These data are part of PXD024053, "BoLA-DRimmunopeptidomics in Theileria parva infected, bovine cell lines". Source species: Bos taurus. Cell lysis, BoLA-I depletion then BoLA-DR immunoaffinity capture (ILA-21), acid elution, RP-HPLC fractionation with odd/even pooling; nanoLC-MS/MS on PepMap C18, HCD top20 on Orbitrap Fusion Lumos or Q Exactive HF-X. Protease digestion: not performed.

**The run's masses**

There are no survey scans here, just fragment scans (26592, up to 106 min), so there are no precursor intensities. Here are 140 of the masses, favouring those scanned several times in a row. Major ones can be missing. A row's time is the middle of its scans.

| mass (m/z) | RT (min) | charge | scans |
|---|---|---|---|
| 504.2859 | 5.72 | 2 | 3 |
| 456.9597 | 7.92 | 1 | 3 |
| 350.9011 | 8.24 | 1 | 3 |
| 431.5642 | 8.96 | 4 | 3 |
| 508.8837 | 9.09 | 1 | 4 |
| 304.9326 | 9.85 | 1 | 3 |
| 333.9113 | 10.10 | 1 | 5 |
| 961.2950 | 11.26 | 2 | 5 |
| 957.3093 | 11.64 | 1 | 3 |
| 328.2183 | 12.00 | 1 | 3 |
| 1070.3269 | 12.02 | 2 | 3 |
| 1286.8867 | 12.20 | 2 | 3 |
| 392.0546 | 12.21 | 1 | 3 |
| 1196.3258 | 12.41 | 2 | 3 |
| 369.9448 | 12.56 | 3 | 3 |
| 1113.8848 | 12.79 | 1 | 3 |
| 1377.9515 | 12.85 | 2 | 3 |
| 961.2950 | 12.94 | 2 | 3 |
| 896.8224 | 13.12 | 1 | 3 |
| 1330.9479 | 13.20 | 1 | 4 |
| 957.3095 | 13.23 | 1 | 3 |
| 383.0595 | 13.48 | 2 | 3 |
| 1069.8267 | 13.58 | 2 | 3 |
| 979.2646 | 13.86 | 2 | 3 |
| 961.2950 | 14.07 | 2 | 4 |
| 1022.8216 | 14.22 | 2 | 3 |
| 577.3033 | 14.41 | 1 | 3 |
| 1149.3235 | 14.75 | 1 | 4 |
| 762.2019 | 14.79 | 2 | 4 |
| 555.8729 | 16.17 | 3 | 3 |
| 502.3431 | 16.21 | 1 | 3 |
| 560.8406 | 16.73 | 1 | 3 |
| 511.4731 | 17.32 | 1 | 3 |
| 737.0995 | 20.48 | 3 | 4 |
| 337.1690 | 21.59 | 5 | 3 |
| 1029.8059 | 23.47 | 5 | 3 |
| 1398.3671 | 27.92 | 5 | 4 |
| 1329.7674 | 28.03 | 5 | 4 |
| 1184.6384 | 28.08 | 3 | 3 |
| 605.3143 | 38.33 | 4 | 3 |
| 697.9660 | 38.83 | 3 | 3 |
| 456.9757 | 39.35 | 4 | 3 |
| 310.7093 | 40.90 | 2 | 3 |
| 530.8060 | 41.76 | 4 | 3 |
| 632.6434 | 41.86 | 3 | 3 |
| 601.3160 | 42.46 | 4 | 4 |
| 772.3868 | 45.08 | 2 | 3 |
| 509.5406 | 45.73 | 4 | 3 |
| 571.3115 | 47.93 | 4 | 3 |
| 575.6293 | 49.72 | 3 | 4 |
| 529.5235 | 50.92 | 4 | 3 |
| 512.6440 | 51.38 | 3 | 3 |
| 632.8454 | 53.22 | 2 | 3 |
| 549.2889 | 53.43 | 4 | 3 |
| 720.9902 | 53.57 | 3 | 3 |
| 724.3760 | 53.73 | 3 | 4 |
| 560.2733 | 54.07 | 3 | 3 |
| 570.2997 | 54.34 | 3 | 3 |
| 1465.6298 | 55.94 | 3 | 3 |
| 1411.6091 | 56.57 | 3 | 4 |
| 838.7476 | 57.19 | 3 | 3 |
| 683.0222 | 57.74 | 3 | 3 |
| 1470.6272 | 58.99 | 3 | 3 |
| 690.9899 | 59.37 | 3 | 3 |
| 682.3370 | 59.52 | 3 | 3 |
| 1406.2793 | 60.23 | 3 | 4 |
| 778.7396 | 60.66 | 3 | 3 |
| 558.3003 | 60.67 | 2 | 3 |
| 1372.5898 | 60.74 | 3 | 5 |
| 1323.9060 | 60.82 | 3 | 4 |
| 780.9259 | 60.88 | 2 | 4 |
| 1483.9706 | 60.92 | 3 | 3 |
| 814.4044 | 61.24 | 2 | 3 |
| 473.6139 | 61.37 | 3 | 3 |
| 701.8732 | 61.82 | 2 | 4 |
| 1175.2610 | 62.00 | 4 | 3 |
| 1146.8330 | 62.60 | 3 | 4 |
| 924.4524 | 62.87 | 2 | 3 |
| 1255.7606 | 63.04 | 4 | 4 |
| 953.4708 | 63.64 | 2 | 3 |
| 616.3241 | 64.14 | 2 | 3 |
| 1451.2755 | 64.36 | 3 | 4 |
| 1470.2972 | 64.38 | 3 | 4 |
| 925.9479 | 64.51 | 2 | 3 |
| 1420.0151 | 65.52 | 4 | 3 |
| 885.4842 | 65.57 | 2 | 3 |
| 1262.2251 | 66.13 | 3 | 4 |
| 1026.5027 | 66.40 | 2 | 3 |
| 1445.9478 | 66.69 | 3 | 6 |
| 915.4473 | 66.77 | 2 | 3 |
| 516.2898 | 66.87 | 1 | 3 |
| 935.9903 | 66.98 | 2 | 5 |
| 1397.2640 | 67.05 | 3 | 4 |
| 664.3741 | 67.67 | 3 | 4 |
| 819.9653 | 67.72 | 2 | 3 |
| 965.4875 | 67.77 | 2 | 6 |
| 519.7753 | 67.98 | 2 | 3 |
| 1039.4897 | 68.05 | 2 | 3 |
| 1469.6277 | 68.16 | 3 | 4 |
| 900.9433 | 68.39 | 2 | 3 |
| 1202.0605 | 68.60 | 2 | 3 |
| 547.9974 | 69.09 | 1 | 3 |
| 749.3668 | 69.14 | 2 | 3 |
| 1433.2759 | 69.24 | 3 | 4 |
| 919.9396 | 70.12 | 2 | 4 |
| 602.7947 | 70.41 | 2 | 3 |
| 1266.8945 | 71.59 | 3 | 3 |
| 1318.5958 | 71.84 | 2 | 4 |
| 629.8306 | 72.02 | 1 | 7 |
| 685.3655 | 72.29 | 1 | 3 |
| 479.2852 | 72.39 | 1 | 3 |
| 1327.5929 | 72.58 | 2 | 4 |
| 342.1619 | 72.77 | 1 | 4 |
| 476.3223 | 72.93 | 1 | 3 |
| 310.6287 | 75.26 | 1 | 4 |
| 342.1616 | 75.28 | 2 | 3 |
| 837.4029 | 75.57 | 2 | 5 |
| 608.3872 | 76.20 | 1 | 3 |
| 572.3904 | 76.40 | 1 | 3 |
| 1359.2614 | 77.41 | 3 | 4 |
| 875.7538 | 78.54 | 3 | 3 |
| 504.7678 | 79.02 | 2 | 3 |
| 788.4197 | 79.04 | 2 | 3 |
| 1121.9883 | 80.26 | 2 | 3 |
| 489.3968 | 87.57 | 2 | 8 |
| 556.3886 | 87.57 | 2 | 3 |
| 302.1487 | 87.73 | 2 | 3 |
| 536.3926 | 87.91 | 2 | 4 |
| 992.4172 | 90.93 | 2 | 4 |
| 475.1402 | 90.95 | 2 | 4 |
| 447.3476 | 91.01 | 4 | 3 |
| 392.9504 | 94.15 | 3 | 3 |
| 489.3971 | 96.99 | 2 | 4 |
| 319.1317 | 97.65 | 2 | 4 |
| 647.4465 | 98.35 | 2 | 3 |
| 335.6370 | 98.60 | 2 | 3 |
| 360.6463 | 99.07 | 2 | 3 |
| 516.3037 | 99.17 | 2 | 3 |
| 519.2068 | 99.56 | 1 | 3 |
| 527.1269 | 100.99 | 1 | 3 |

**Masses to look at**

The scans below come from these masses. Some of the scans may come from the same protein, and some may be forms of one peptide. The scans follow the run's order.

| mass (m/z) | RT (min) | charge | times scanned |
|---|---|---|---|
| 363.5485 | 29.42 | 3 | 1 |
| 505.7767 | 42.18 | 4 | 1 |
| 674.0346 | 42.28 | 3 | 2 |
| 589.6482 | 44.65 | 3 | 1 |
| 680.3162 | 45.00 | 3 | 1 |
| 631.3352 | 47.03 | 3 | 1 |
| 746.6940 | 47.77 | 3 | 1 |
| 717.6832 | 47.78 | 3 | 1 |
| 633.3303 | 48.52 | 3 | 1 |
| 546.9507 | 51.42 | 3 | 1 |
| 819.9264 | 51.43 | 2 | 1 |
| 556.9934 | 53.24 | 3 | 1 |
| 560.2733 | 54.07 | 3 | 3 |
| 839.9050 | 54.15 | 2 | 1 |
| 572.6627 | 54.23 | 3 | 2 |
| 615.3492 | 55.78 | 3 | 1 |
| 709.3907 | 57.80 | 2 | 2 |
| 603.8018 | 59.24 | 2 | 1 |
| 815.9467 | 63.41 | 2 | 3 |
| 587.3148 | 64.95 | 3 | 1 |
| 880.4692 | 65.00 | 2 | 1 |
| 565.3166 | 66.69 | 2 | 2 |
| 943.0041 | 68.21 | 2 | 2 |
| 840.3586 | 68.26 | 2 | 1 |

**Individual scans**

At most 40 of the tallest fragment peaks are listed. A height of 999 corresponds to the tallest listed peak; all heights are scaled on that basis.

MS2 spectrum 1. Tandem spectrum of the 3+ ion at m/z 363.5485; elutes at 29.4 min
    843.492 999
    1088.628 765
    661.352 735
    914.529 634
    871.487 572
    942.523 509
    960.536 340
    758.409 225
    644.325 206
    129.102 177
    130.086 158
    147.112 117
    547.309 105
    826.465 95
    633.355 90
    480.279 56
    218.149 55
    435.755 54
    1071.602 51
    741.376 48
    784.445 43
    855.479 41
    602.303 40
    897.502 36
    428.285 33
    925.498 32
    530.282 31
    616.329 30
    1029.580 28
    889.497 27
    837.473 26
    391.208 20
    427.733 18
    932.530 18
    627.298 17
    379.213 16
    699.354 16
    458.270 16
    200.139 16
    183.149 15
Leading candidate: RSFRNPLAK
Posterior probability: 98%
Source protein: Alpha-enolase (ENO1, Q9XSJ4)
Labelled peaks: 843.49 a7 | 1088.63 parent | 661.35 b5 | 914.53 a8 | 871.49 b7 | 942.52 b8 | 758.41 b6 | 644.33 b5-NH3 | 129.10 y1-H2O | 130.09 y1-NH3 | 147.11 y1 | 547.31 b4 | 633.36 a5 | 218.15 y2 | 741.38 b6-NH3 | 428.29 y4 | 925.50 b8-NH3 | 530.28 b4-NH3 | 391.21 b3 | 427.73 b7-NH3 2+ | 932.53 y8 | 200.14 y2-H2O

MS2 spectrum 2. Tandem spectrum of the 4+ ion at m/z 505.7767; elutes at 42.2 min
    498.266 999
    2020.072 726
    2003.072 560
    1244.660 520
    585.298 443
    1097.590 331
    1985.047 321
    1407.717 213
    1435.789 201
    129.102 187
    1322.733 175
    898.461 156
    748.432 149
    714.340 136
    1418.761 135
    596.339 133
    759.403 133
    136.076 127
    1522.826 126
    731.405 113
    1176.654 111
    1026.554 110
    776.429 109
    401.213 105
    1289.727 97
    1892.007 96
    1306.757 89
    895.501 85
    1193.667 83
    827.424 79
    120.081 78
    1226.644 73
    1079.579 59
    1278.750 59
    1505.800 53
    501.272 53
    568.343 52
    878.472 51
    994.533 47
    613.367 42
Leading candidate: KKELNYFAKALESPERP
Posterior probability: 99%
Source protein: Phosphoglycerate kinase 1 (PGK1, Q3T0P6)
Labelled peaks: 498.27 y4 | 2020.07 parent | 1244.66 y11 | 585.30 y5 | 1097.59 y10 | 1407.72 y12 | 1435.79 b12 | 129.10 b2 2+ | 898.46 y8 | 748.43 a6 | 714.34 y6 | 1418.76 b12-NH3 | 596.34 b5-NH3 | 759.40 b6-NH3 | 136.08 imm(Y) | 1522.83 b13 | 1026.55 y9 | 776.43 b6 | 401.21 y3 | 1289.73 b11-NH3 | 1306.76 b11 | 1193.67 b10 | 827.42 y7 | 120.08 imm(F) | 1226.64 y11-H2O | 1079.58 y10-H2O | 1278.75 a11 | 1505.80 b13-NH3 | 501.27 parent-H2O 4+ | 994.53 b8 | 613.37 b5

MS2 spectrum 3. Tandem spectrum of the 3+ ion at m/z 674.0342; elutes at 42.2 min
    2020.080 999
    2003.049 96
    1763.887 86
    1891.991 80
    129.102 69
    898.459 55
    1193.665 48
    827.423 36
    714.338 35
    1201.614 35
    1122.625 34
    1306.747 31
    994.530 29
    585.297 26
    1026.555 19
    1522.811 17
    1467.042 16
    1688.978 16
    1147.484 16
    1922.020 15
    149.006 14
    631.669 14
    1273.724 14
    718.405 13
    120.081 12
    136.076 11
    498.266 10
The same neutral mass as scan 2, at another charge and at about the same time. The peaks in common include that scan's b11, b13, y4, y5, y6, y7, y8 and y9.
Leading candidate: KKELNYFAKALESPERP
Posterior probability: 99%
Source protein: Phosphoglycerate kinase 1 (PGK1, Q3T0P6)
Labelled peaks: 2020.08 parent | 1763.89 y15 | 1891.99 y16 | 129.10 b2 2+ | 898.46 y8 | 1193.67 b10 | 827.42 y7 | 714.34 y6 | 1122.63 b9 | 1306.75 b11 | 994.53 b8 | 585.30 y5 | 1026.56 y9 | 1522.81 b13 | 718.41 b12 2+ | 120.08 imm(F) | 136.08 imm(Y) | 498.27 y4

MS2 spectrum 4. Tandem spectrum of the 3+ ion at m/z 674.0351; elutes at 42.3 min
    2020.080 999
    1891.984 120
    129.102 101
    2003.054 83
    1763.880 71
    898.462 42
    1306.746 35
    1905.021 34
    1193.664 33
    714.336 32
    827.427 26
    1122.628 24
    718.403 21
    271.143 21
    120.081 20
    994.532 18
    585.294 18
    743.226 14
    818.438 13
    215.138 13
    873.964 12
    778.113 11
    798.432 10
Same precursor as scan 3 and at about the same time. The peaks in common include that scan's b11, b12 2+, y5, y6, y7, y8, y15 and y16.
Leading candidate: KKELNYFAKALESPERP
Posterior probability: 99%
Source protein: Phosphoglycerate kinase 1 (PGK1, Q3T0P6)
Labelled peaks: 2020.08 parent | 1891.98 y16 | 129.10 b2 2+ | 1763.88 y15 | 898.46 y8 | 1306.75 b11 | 1905.02 b16 | 1193.66 b10 | 714.34 y6 | 827.43 y7 | 1122.63 b9 | 718.40 b12 2+ | 120.08 imm(F) | 994.53 b8 | 585.29 y5

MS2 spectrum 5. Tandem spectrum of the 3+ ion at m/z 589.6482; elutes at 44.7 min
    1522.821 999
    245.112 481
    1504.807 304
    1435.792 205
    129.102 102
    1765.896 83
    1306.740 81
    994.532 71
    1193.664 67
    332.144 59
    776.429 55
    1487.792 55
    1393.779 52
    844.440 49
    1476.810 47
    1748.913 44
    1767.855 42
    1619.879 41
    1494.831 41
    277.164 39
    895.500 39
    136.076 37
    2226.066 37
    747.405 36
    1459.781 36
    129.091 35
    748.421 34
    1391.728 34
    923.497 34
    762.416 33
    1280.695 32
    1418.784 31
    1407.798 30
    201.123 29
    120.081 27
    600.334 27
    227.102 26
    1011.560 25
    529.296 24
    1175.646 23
Against scan 2, the neutral mass is about 253.15 Da lighter. The peaks in common include that scan's b2 2+, b6, b8, b10, b11, b12 and b13. Shifted by that mass: that scan's y4 to 245.11 (y2 here), y5 to 332.14 (y3 here), y10 to 844.44 (y8 here).
Leading candidate: KKELNYFAKALESPE
Posterior probability: 99%
Source protein: Phosphoglycerate kinase 1 (PGK1, Q3T0P6)
Labelled peaks: 1522.82 b13 | 245.11 y2 | 1504.81 b13-H2O | 1435.79 b12 | 129.10 b2 2+ | 1306.74 b11 | 994.53 b8 | 1193.66 b10 | 332.14 y3 | 776.43 b6 | 844.44 y8 | 1619.88 b14 | 1494.83 a13 | 895.50 a7 | 136.08 imm(Y) | 923.50 b7 | 1407.80 a12 | 120.08 imm(F) | 227.10 y2-H2O | 1175.65 b10-H2O

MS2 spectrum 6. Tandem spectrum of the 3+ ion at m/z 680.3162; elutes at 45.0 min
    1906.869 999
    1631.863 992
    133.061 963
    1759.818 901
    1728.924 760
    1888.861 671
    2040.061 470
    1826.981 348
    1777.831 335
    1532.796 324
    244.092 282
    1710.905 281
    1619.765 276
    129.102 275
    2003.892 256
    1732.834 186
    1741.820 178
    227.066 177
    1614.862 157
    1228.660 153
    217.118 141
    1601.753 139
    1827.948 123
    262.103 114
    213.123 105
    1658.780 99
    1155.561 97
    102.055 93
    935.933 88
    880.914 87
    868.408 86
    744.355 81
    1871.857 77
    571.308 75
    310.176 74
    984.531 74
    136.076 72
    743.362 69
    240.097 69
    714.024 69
Leading candidate: EQEKIDKLMIEM[+15.9949]DGTEN
Posterior probability: 70%
Alternative assignments: EQEKIDKLM[+15.9949]IEMDGTEN (prob. 20%)
These differ only in where the modification sits.
Source protein: Alpha-enolase (ENO1, Q9XSJ4)
Labelled peaks (first sequence): 1906.87 b16 | 133.06 y1 | 1759.82 b15-H2O | 1888.86 b16-H2O | 1777.83 b15 | 244.09 y2-H2O | 1619.77 b13 | 1228.66 b10 | 1601.75 b13-H2O | 262.10 y2 | 1658.78 b14-H2O | 102.06 a1 | 880.91 b15-NH3 2+ | 744.36 b12-NH3 2+ | 984.53 b8 | 743.36 b6 | 240.10 b2-H2O

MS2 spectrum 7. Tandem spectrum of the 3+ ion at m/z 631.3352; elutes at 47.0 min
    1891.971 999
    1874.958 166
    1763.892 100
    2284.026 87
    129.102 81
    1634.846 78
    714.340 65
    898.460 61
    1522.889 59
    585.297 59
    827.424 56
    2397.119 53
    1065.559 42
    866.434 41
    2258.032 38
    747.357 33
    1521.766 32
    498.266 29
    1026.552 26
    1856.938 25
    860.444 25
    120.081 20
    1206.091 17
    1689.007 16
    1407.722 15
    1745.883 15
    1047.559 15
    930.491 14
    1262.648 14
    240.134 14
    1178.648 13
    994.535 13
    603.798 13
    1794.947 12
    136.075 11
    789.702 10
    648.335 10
Relative to scan 2, the neutral mass is about 128.09 Da lighter. Shared peaks include that scan's y4, y5, y6, y7, y8, y9 and y12. Moved by the same mass: scan 2's b6 to 648.34 (b5 here), b8 to 866.43 (b7 here), b11 to 1178.65 (b10 here).
Leading candidate: KELNYFAKALESPERP
Posterior probability: 99%
Source protein: Phosphoglycerate kinase 1 (PGK1, Q3T0P6)
Labelled peaks: 1763.89 y15 | 1634.85 y14 | 714.34 y6 | 898.46 y8 | 585.30 y5 | 827.42 y7 | 866.43 b7 | 1521.77 y13 | 498.27 y4 | 1026.55 y9 | 120.08 imm(F) | 1407.72 y12 | 1745.88 y15-H2O | 1047.56 b9-H2O | 240.13 b2-H2O | 1178.65 b10 | 994.54 b8 | 136.08 imm(Y) | 648.34 b5

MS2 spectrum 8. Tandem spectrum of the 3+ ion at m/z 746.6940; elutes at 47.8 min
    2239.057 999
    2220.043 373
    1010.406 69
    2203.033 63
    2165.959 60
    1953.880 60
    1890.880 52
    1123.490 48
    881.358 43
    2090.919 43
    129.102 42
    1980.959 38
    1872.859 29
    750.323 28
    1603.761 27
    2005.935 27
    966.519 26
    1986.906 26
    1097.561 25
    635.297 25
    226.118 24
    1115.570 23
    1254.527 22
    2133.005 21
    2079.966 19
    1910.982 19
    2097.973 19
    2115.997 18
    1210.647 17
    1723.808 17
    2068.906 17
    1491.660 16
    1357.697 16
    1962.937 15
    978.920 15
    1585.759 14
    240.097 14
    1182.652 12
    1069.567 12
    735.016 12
Leading candidate: EQEKIDKLMIEMDGTENKS
Posterior probability: 99%
Source protein: Alpha-enolase (ENO1, Q9XSJ4)
Labelled peaks: 1010.41 y9 | 1890.88 b16 | 1123.49 y10 | 881.36 y8 | 1980.96 y17 | 1872.86 b16-H2O | 750.32 y7 | 1603.76 b13 | 966.52 b8-H2O | 1986.91 b17-H2O | 1097.56 b9-H2O | 635.30 y6 | 1115.57 b9 | 1254.53 y11 | 2133.01 b18 | 2116.00 b18-NH3 | 1210.65 b10-H2O | 1723.81 y15 | 1357.70 b11 | 1962.94 y17-H2O | 1585.76 b13-H2O | 240.10 b2-H2O

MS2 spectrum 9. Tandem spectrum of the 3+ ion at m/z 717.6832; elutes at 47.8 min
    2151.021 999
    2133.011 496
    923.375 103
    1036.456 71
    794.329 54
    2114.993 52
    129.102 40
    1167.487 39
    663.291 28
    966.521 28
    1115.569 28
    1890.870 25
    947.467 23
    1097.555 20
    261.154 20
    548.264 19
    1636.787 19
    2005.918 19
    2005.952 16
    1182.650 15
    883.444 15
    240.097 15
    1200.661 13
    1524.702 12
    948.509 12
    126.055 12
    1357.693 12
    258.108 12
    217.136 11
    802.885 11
Compared with scan 8, this peptide measures about 87.03 Da lighter. Shared peaks include scan 8's b9, b11 and b16. Moved by the same mass: that scan's y6 to 548.26 (y5 here), y7 to 663.29 (y6 here), y8 to 794.33 (y7 here), y9 to 923.38 (y8 here), y10 to 1036.46 (y9 here).
Leading candidate: EQEKIDKLMIEMDGTENK
Posterior probability: 99%
Source protein: Alpha-enolase (ENO1, Q9XSJ4)
Labelled peaks: 2151.02 parent | 923.38 y8 | 1036.46 y9 | 794.33 y7 | 129.10 y1-H2O | 1167.49 y10 | 663.29 y6 | 966.52 b8-H2O | 1115.57 b9 | 1890.87 b16 | 947.47 y16 2+ | 1097.56 b9-H2O | 261.15 y2 | 548.26 y5 | 1636.79 y14 | 240.10 b2-H2O | 1357.69 b11 | 258.11 b2

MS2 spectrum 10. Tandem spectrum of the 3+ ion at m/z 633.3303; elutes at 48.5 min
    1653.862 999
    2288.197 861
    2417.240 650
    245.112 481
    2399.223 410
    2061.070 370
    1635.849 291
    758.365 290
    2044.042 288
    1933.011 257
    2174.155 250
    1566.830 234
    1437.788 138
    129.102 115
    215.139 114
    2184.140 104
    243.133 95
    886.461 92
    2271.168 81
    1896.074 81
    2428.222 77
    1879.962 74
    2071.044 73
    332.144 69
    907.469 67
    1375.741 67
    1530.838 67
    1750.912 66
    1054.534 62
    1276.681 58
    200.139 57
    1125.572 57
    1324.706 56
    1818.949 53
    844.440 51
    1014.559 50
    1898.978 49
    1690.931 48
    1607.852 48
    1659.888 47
Against scan 5, this peptide measures about 131.05 Da heavier. The peaks in common include scan 5's y2, y3 and y8. Shifted by that mass: that scan's b6 to 907.47 (b7 here), b7 to 1054.53 (b8 here), b8 to 1125.57 (b9 here), b10 to 1324.71 (b11 here), b11 to 1437.79 (b12 here).
Leading candidate: MKKELNYFAKALESPE
Posterior probability: 99%
Source protein: Phosphoglycerate kinase 1 (PGK1, Q3T0P6)
Labelled peaks: 1653.86 b14 | 245.11 y2 | 1635.85 b14-H2O | 1566.83 b13 | 1437.79 b12 | 332.14 y3 | 907.47 b7 | 1750.91 b15 | 1054.53 b8 | 1125.57 b9 | 1324.71 b11 | 844.44 y8
Likely also present: IENIQNEWKVYVKKPLDREE (4+, m/z 633.34): 243.13 b2 | 758.37 y6 | 886.46 y7 | 1014.56 y8 | 1276.68 y10 | 1933.01 y15 | 2061.07 y16 | 2174.16 y17 | 2288.20 y18 | 2417.24 y19

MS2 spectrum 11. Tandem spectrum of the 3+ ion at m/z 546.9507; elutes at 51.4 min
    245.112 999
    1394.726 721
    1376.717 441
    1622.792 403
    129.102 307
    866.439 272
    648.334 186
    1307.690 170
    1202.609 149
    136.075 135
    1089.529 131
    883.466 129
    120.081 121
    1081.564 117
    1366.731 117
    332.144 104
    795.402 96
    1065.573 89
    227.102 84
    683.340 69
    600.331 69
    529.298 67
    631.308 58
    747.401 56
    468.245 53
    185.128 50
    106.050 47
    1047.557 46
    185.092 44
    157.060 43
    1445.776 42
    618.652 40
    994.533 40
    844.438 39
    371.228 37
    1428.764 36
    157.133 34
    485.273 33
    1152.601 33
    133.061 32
Against scan 5, the neutral mass is about 128.09 Da lighter. The peaks in common include that scan's y2, y3 and y8. Moved by the same mass: scan 5's b6 to 648.33 (b5 here), b7 to 795.40 (b6 here), b8 to 866.44 (b7 here), b10 to 1065.57 (b9 here), b12 to 1307.69 (b11 here).
Leading candidate: KELNYFAKALESPE
Posterior probability: 99%
Source protein: Phosphoglycerate kinase 1 (PGK1, Q3T0P6)
Labelled peaks: 245.11 y2 | 1394.73 b12 | 1376.72 b12-H2O | 866.44 b7 | 648.33 b5 | 1307.69 b11 | 136.08 imm(Y) | 120.08 imm(F) | 1366.73 a12 | 332.14 y3 | 795.40 b6 | 1065.57 b9 | 227.10 y2-H2O | 631.31 b5-NH3 | 468.25 b4-NH3 | 185.13 int AL | 1047.56 b9-H2O | 185.09 int SP | 994.53 b8 | 844.44 y8 | 371.23 b3 | 157.13 int AL-CO | 485.27 b4

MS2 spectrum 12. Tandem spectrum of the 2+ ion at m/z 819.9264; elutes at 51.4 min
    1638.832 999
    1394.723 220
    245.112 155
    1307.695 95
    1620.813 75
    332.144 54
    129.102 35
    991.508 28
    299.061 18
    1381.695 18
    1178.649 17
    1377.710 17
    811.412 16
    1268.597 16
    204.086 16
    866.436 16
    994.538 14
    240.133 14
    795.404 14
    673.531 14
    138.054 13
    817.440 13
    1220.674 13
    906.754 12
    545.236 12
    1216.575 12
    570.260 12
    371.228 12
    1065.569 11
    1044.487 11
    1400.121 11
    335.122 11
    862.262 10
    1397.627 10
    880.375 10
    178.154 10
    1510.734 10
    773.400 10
The same neutral mass as scan 11, at another charge and at about the same time. Shared peaks include scan 11's b6, b7, b8, b9, b11, b12, y2 and y3.
Leading candidate: KELNYFAKALESPE
Posterior probability: 99%
Source protein: Phosphoglycerate kinase 1 (PGK1, Q3T0P6)
Labelled peaks: 1638.83 parent | 1394.72 b12 | 245.11 y2 | 1307.70 b11 | 332.14 y3 | 991.51 y9 | 1381.70 y12 | 1178.65 b10 | 1377.71 b12-NH3 | 811.41 parent-NH3 2+ | 1268.60 y11 | 866.44 b7 | 994.54 b8 | 240.13 b2-H2O | 795.40 b6 | 371.23 b3 | 1065.57 b9 | 1510.73 y13 | 773.40 y7

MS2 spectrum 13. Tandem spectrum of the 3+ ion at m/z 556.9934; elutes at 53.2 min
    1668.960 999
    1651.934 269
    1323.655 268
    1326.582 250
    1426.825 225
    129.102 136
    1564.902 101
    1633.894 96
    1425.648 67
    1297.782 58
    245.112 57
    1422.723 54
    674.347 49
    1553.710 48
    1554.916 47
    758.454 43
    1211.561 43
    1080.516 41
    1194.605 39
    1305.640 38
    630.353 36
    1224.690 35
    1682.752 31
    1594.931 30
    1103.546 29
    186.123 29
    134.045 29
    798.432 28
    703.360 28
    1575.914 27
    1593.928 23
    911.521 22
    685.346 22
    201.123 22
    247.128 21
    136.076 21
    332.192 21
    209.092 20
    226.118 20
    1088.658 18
Leading candidate: NKEALELLKNAIGKAG
Posterior probability: 99%
Source protein: Alpha-enolase (ENO1, Q9XSJ4)
Labelled peaks: 1668.96 parent | 1426.83 y14 | 1297.78 y13 | 1554.92 y15 | 758.45 y8 | 630.35 y7 | 1224.69 b11 | 1594.93 b15 iso1 | 798.43 b7 | 1575.91 b15-H2O | 1593.93 b15 | 911.52 b8 | 685.35 b6 | 332.19 y4 | 226.12 b2-NH3

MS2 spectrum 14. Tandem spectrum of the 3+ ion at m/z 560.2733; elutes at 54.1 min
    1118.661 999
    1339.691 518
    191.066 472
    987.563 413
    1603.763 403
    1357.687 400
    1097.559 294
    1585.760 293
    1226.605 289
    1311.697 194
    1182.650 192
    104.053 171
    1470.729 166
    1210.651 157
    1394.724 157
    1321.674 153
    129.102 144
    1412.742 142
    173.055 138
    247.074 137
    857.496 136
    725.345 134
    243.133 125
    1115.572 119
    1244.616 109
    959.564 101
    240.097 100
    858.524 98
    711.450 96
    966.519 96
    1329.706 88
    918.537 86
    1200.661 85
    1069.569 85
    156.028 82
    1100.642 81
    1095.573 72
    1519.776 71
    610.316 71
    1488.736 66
Against scan 9, this peptide measures about 472.23 Da lighter. Shared peaks include scan 9's b9 and b11. Moved by the same mass: scan 9's y6 to 191.07 (y2 here).
Leading candidate: EQEKIDKLMIEMDG
Posterior probability: 90%
Source protein: Alpha-enolase (ENO1, Q9XSJ4)
Labelled peaks: 1339.69 b11-H2O | 191.07 y2 | 1603.76 b13 | 1357.69 b11 | 1097.56 b9-H2O | 1585.76 b13-H2O | 104.05 imm(M) | 1470.73 b12-H2O | 1210.65 b10-H2O | 173.06 y2-H2O | 247.07 int MD | 725.35 b6-H2O | 243.13 int IE | 1115.57 b9 | 240.10 b2-H2O | 966.52 b8-H2O | 1329.71 a11 | 610.32 b5-H2O | 1488.74 b12

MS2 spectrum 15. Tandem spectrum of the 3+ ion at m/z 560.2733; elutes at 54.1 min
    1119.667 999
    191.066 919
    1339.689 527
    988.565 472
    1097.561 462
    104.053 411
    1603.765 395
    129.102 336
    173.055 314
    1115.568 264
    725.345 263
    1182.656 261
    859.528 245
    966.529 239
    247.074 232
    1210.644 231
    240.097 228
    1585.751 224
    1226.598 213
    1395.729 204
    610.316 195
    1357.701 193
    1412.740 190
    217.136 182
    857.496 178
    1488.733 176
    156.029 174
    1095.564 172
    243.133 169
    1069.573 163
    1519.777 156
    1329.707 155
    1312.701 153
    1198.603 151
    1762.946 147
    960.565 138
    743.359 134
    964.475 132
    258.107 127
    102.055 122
Same precursor as scan 14 and at about the same time. Shared peaks include scan 14's b9, b11, b12, b13 and y2.
Leading candidate: EQEKIDKLMIEMDG
Posterior probability: 90%
Source protein: Alpha-enolase (ENO1, Q9XSJ4)
Labelled peaks: 191.07 y2 | 1339.69 b11-H2O | 1097.56 b9-H2O | 104.05 imm(M) | 1603.77 b13 | 173.06 y2-H2O | 1115.57 b9 | 725.35 b6-H2O | 966.53 b8-H2O | 247.07 int MD | 1210.64 b10-H2O | 240.10 b2-H2O | 1585.75 b13-H2O | 610.32 b5-H2O | 1357.70 b11 | 1488.73 b12 | 243.13 int IE | 1329.71 a11 | 743.36 b6 | 258.11 b2 | 102.06 a1

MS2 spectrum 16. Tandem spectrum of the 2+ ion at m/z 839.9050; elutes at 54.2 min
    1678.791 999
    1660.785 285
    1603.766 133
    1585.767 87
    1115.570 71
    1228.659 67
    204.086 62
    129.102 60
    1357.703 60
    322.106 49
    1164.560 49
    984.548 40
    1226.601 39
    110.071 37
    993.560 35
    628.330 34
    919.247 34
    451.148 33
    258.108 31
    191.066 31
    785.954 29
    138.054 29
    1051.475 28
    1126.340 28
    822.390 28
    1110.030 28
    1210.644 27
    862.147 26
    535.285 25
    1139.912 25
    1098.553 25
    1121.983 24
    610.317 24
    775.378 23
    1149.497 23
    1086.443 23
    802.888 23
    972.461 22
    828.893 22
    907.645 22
The same neutral mass as scan 14, in a different charge state and at about the same time. Shared peaks include scan 14's b9, b11, b13 and y2.
Leading candidate: EQEKIDKLMIEMDG
Posterior probability: 99%
Source protein: Alpha-enolase (ENO1, Q9XSJ4)
Labelled peaks: 1678.79 parent | 1603.77 b13 | 1585.77 b13-H2O | 1115.57 b9 | 1228.66 b10 | 1357.70 b11 | 322.11 y3 | 1164.56 y10 | 628.33 b5 | 451.15 y4 | 258.11 b2 | 191.07 y2 | 1051.48 y9 | 1210.64 b10-H2O | 1098.55 b9-NH3 | 610.32 b5-H2O | 775.38 y13 2+

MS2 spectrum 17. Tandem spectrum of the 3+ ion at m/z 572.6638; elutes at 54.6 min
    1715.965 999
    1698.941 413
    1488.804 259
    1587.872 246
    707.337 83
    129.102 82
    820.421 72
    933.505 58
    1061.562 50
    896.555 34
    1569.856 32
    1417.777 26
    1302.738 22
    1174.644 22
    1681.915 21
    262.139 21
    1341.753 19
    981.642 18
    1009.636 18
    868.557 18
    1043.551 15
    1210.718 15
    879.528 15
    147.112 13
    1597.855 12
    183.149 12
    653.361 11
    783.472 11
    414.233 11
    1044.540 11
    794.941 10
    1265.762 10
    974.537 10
Leading candidate: KVADKIQLISNMLDK
Posterior probability: 99%
Source protein: Phosphoglycerate kinase 1 (PGK1, Q3T0P6)
Labelled peaks: 1715.97 parent | 1488.80 y13 | 1587.87 y14 | 707.34 y6 | 129.10 y1-H2O | 820.42 y7 | 933.51 y8 | 1061.56 y9 | 896.56 b8 | 1569.86 b14 | 1417.78 y12 | 1302.74 y11 | 1174.64 y10 | 262.14 y2 | 1341.75 b12 | 981.64 a9 | 1009.64 b9 | 868.56 a8 | 1043.55 y9-H2O | 1210.72 b11 | 879.53 b8-NH3 | 147.11 y1 | 783.47 b7 | 414.23 b4 | 1044.54 y9-NH3

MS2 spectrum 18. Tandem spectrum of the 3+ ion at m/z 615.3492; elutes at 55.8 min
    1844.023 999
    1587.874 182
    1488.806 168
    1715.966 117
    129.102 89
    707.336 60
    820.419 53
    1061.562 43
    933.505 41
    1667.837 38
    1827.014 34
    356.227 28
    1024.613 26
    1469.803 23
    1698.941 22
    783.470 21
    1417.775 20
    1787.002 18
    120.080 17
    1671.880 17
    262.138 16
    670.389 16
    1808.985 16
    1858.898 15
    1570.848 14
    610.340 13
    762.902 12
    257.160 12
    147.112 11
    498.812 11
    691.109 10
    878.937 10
Compared with scan 17, the neutral mass is about 128.06 Da heavier. Recurring here: that scan's y2, y6, y7, y8, y9, y12, y13 and y14. Moved by the same mass: that scan's b8 to 1024.61 (b10 here), b12 to 1469.80 (b14 here).
Leading candidate: GAKVADKIQLISNMLDK
Posterior probability: 99%
Source protein: Phosphoglycerate kinase 1 (PGK1, Q3T0P6)
Labelled peaks: 1844.02 parent | 1587.87 y14 | 1488.81 y13 | 1715.97 y15 | 129.10 y1-H2O | 707.34 y6 | 820.42 y7 | 1061.56 y9 | 933.51 y8 | 356.23 b4 | 1024.61 b10 | 1469.80 b14 | 1698.94 y15-NH3 | 783.47 b8 | 1417.78 y12 | 1787.00 y16 | 120.08 b3-H2O 2+ | 262.14 y2 | 670.39 b7 | 1570.85 y14-NH3 | 257.16 b3 | 147.11 y1

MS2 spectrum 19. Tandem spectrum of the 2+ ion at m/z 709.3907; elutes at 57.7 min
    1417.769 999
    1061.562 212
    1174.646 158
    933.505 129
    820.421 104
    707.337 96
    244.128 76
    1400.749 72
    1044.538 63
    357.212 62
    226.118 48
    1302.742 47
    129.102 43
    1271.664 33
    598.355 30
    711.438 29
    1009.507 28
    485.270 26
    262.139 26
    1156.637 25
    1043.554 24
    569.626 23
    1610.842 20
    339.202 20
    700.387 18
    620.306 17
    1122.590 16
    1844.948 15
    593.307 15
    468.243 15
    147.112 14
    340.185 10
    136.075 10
Compared with scan 17, the neutral mass is about 298.20 Da lighter. The peaks in common include that scan's y1, y2, y6, y7, y8, y9, y10 and y11. Shifted by that mass: scan 17's b7 to 485.27 (b4 here), b8 to 598.36 (b5 here), b9 to 711.44 (b6 here), b12 to 1043.55 (b9 here), b14 to 1271.66 (b11 here).
Leading candidate: DKIQLISNMLDK
Posterior probability: 99%
Source protein: Phosphoglycerate kinase 1 (PGK1, Q3T0P6)
Labelled peaks: 1417.77 parent | 1061.56 y9 | 1174.65 y10 | 933.51 y8 | 820.42 y7 | 707.34 y6 | 244.13 b2 | 1044.54 y9-NH3 | 357.21 b3 | 226.12 b2-H2O | 1302.74 y11 | 129.10 y1-H2O | 1271.66 b11 | 598.36 b5 | 711.44 b6 | 485.27 b4 | 262.14 y2 | 1156.64 b10 | 1043.55 b9 | 339.20 b3-H2O | 700.39 parent-H2O 2+ | 620.31 y5 | 468.24 b4-NH3 | 147.11 y1 | 340.19 b3-NH3

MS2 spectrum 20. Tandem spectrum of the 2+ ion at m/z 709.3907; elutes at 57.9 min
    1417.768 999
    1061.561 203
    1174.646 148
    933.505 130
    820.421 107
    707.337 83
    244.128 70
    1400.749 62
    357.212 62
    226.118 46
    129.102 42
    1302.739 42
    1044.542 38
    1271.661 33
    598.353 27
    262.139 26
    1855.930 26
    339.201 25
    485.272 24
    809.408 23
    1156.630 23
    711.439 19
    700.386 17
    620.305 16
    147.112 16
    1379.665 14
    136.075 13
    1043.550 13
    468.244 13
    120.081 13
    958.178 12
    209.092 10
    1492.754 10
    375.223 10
Same precursor as scan 19 and at about the same time. Shared peaks include scan 19's y2, y5, y6, y7, y8, y9, y10 and y11.
Leading candidate: DKIQLISNMLDK
Posterior probability: 99%
Source protein: Phosphoglycerate kinase 1 (PGK1, Q3T0P6)
Labelled peaks: 1417.77 parent | 1061.56 y9 | 1174.65 y10 | 933.51 y8 | 820.42 y7 | 707.34 y6 | 244.13 b2 | 357.21 b3 | 226.12 b2-H2O | 129.10 y1-H2O | 1302.74 y11 | 1044.54 y9-NH3 | 1271.66 b11 | 598.35 b5 | 262.14 y2 | 339.20 b3-H2O | 485.27 b4 | 1156.63 b10 | 711.44 b6 | 700.39 parent-H2O 2+ | 620.31 y5 | 147.11 y1 | 1043.55 b9 | 468.24 b4-NH3 | 375.22 y3

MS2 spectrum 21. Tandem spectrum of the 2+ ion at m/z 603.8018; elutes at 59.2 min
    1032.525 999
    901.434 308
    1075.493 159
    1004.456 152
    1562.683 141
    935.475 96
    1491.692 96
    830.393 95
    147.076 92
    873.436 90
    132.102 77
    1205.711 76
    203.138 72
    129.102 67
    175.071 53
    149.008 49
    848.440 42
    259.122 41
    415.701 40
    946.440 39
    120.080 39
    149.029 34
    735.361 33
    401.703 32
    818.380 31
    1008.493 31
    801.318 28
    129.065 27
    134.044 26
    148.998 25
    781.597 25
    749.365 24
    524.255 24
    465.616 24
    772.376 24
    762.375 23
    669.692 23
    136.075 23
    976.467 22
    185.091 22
Leading candidate: SSPSLRSCWAL
Posterior probability: 98%
Source protein: Serine/threonine-protein kinase mTOR (MTOR, A0A3Q1MEZ6)
Labelled peaks: 1032.53 y9 | 1075.49 b10 | 1004.46 b9 | 935.48 y8 | 147.08 a2 | 132.10 y1 | 203.14 y2 | 175.07 b2 | 848.44 y7 | 735.36 y6 | 818.38 b8 | 976.47 a9 | 185.09 int SP

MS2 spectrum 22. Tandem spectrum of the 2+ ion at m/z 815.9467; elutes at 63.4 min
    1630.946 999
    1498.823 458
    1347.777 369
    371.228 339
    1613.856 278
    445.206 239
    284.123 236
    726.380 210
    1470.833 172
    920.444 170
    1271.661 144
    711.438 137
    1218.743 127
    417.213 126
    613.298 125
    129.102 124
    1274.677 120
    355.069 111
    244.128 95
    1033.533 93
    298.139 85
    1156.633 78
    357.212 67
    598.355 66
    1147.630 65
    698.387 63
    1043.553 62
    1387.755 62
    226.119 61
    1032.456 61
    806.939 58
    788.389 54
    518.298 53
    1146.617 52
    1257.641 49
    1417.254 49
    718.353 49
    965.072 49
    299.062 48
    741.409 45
Relative to scan 19, this peptide measures about 213.11 Da heavier. Recurring here: scan 19's b2, b3, b5, b6, b9, b10 and b11. Moved by the same mass: scan 19's y6 to 920.44 (y8 here), y7 to 1033.53 (y9 here), y8 to 1146.62 (y10 here), y9 to 1274.68 (y11 here), y10 to 1387.76 (y12 here).
Leading candidate: DKIQLISNMLDKVN
Posterior probability: 99%
Source protein: Phosphoglycerate kinase 1 (PGK1, Q3T0P6)
Labelled peaks: 1498.82 b13 | 1470.83 a13 | 920.44 y8 | 1271.66 b11 | 711.44 b6 | 417.21 y7 2+ | 1274.68 y11 | 244.13 b2 | 1033.53 y9 | 1156.63 b10 | 357.21 b3 | 598.36 b5 | 1147.63 y10 iso1 | 1043.55 b9 | 1387.76 y12 | 226.12 b2-H2O | 806.94 parent-H2O 2+ | 1146.62 y10 | 1257.64 y11-NH3 | 741.41 b13-NH3 2+

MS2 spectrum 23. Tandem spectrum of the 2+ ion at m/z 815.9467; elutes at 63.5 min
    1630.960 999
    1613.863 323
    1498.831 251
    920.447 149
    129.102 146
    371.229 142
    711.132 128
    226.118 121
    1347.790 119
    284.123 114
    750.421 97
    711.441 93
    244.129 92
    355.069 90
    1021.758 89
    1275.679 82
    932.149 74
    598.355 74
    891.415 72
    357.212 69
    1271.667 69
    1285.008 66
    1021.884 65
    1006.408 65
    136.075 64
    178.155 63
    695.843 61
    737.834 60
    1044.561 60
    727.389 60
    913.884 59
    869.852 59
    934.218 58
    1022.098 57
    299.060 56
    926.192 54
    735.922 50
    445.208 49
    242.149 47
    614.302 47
Same precursor as scan 22 and at about the same time. The peaks in common include that scan's b2, b3, b5, b6, b11, b13 and y8.
Leading candidate: DKIQLISNMLDKVN
Posterior probability: 90%
Source protein: Phosphoglycerate kinase 1 (PGK1, Q3T0P6)
Labelled peaks: 1498.83 b13 | 920.45 y8 | 226.12 b2-H2O | 711.44 b6 | 244.13 b2 | 598.36 b5 | 357.21 b3 | 1271.67 b11

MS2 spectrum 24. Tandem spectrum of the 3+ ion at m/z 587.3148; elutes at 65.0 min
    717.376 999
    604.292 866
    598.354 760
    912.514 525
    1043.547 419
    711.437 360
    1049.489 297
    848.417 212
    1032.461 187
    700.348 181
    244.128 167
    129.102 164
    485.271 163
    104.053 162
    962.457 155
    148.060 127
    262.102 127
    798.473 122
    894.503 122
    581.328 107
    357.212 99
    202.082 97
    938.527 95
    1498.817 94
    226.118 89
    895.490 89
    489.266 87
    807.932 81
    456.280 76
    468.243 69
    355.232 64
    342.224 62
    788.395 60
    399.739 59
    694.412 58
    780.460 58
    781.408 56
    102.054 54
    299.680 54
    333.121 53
Against scan 22, this peptide measures about 129.04 Da heavier. Recurring here: scan 22's b2, b3, b5, b6, b9 and b13. Shifted by that mass: scan 22's y8 to 1049.49 (y9 here).
Leading candidate: DKIQLISNMLDKVNE
Posterior probability: 90%
Alternative assignments: KDIQLISNMLDKVNE (prob. 5%)
The peaks leave doubt about the order of one residue pair.
Source protein: Phosphoglycerate kinase 1 (PGK1, Q3T0P6)
Labelled peaks (first sequence): 717.38 y6 | 604.29 y5 | 598.35 b5 | 912.51 b8 | 1043.55 b9 | 711.44 b6 | 1049.49 y9 | 848.42 y7 | 1032.46 y9-NH3 | 700.35 y6-NH3 | 244.13 b2 | 485.27 b4 | 104.05 imm(M) | 962.46 y8 | 148.06 y1 | 262.10 y2 | 798.47 b7 | 894.50 b8-H2O | 581.33 b5-NH3 | 357.21 b3 | 202.08 int SN | 1498.82 b13 | 226.12 b2-H2O | 895.49 b8-NH3 | 489.27 y4 | 456.28 int LDKV | 468.24 b4-NH3 | 355.23 int IQL | 399.74 b7 2+ | 694.41 b6-NH3 | 780.46 b7-H2O | 102.05 imm(E) | 299.68 b5 2+ | 333.12 int SNM

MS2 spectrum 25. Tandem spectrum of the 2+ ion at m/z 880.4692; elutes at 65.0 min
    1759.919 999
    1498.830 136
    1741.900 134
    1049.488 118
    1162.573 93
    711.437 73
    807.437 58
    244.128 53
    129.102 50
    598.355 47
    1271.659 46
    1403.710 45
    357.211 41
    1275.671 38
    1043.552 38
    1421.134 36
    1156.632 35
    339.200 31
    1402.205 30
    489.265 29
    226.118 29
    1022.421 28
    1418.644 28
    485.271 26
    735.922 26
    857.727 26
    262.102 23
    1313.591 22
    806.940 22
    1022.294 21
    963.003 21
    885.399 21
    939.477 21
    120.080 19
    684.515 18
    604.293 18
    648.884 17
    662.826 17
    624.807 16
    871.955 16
The same neutral mass as scan 24, at another charge and at about the same time. Shared peaks include scan 24's b5, b6, b9, b13, y2, y4, y5 and y9.
Leading candidate: DKIQLISNMLDKVNE
Posterior probability: 99%
Source protein: Phosphoglycerate kinase 1 (PGK1, Q3T0P6)
Labelled peaks: 1759.92 parent | 1498.83 b13 | 1049.49 y9 | 1162.57 y10 | 711.44 b6 | 244.13 b2 | 598.36 b5 | 1271.66 b11 | 1403.71 y12 | 357.21 b3 | 1043.55 b9 | 1156.63 b10 | 339.20 b3-H2O | 489.27 y4 | 226.12 b2-H2O | 485.27 b4 | 262.10 y2 | 806.94 b14 2+ | 604.29 y5 | 871.96 parent-NH3 2+

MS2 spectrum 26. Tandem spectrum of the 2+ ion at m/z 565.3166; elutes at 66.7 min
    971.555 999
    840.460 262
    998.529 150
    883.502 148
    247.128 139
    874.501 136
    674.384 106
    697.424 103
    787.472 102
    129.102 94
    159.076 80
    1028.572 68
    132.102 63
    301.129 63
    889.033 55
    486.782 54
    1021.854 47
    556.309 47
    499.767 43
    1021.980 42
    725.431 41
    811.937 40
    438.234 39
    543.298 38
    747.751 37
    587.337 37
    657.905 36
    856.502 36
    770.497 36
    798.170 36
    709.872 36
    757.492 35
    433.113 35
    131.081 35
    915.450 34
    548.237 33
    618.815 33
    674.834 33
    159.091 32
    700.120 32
Leading candidate: no reliable match

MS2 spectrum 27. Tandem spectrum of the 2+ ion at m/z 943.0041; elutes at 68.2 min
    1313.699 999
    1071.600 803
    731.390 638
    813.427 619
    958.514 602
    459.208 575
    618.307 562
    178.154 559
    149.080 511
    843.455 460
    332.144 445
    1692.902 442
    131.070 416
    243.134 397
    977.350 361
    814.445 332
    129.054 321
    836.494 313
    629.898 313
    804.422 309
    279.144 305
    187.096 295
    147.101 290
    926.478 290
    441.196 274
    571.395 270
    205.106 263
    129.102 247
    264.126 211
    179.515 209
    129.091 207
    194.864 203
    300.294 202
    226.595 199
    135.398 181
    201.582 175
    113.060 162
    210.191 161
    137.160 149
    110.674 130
Leading candidate: LESEINQLNIIKDNLE
Posterior probability: 90%
Source protein: Thyroid hormone receptor interactor 11 (TRIP11, A0A3Q1MQ84)
Labelled peaks: 1313.70 y11 | 1071.60 y9 | 731.39 y6 | 813.43 y14-NH3 2+ | 958.51 y8 | 459.21 b4 | 618.31 y5 | 243.13 b2 | 804.42 b14-NH3 2+ | 441.20 b4-H2O

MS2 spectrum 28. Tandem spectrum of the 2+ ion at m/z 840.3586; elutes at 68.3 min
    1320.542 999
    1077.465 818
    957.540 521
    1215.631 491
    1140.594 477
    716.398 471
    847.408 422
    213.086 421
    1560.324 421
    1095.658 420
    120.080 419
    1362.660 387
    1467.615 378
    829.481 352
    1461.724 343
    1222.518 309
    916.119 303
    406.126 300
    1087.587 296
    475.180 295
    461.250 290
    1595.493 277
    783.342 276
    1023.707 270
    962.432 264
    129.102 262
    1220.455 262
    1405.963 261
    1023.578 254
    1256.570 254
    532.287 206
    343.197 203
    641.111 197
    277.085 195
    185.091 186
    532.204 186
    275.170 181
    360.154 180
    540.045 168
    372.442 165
Leading candidate: DPFDQDDWEAWQK
Posterior probability: 90%
Source protein: Alpha-enolase (ENO1, Q9XSJ4)
Labelled peaks: 1320.54 y10 | 1077.47 y8 | 847.41 y6 | 213.09 b2 | 120.08 imm(F) | 1467.62 y11 | 475.18 b4 | 461.25 y3 | 962.43 y7 | 129.10 y1-H2O | 532.29 y4 | 185.09 a2 | 275.17 y2 | 360.15 b3
Likely also present: LPQTYIIQEEM[+15.9949]VVT (2+, m/z 840.44): 716.40 b6 | 829.48 b7 | 957.54 b8 | 1362.66 b11 | 1461.72 b12

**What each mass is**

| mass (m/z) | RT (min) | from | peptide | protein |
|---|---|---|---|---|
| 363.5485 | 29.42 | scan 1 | RSFRNPLAK | ENO1 |
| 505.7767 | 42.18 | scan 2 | KKELNYFAKALESPERP | PGK1 |
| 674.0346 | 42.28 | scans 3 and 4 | KKELNYFAKALESPERP | PGK1 |
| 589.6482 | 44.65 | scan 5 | KKELNYFAKALESPE | PGK1 |
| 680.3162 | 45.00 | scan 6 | EQEKIDKLMIEM[+15.9949]DGTEN (site uncertain) | ENO1 |
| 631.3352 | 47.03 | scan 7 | KELNYFAKALESPERP | PGK1 |
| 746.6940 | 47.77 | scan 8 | EQEKIDKLMIEMDGTENKS | ENO1 |
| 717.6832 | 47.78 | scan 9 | EQEKIDKLMIEMDGTENK | ENO1 |
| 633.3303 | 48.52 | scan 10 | MKKELNYFAKALESPE | PGK1 |
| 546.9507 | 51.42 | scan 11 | KELNYFAKALESPE | PGK1 |
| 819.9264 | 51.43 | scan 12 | KELNYFAKALESPE | PGK1 |
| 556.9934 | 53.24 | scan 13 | NKEALELLKNAIGKAG | ENO1 |
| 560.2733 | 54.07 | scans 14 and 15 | EQEKIDKLMIEMDG | ENO1 |
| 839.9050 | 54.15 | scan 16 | EQEKIDKLMIEMDG | ENO1 |
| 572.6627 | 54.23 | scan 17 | KVADKIQLISNMLDK | PGK1 |
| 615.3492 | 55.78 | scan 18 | GAKVADKIQLISNMLDK | PGK1 |
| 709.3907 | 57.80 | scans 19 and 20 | DKIQLISNMLDK | PGK1 |
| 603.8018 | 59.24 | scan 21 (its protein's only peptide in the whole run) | SSPSLRSCWAL | MTOR (rests on one peptide) |
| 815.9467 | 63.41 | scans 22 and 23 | DKIQLISNMLDKVN | PGK1 |
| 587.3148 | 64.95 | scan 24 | DKIQLISNMLDKVNE | PGK1 |
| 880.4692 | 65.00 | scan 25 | DKIQLISNMLDKVNE | PGK1 |
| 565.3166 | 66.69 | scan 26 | not assigned | - |
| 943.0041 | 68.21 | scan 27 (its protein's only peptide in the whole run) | LESEINQLNIIKDNLE | TRIP11 (rests on one peptide) |
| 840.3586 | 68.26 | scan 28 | DPFDQDDWEAWQK | ENO1 |

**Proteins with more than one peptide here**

- Scans 1, 6, 8, 9, 13, 14, 15, 16 and 28: 7 peptides of Alpha-enolase (ENO1, Q9XSJ4). These scans cover residues 86-104, 220-235, 294-306 and 426-434 of its 434 residues.
- Scans 2, 3, 4, 5, 7, 10, 11, 12, 17, 18, 19, 20, 22, 23, 24 and 25: 10 peptides of Phosphoglycerate kinase 1 (PGK1, Q3T0P6). These scans cover residues 190-207 and 214-233 of its 417 residues.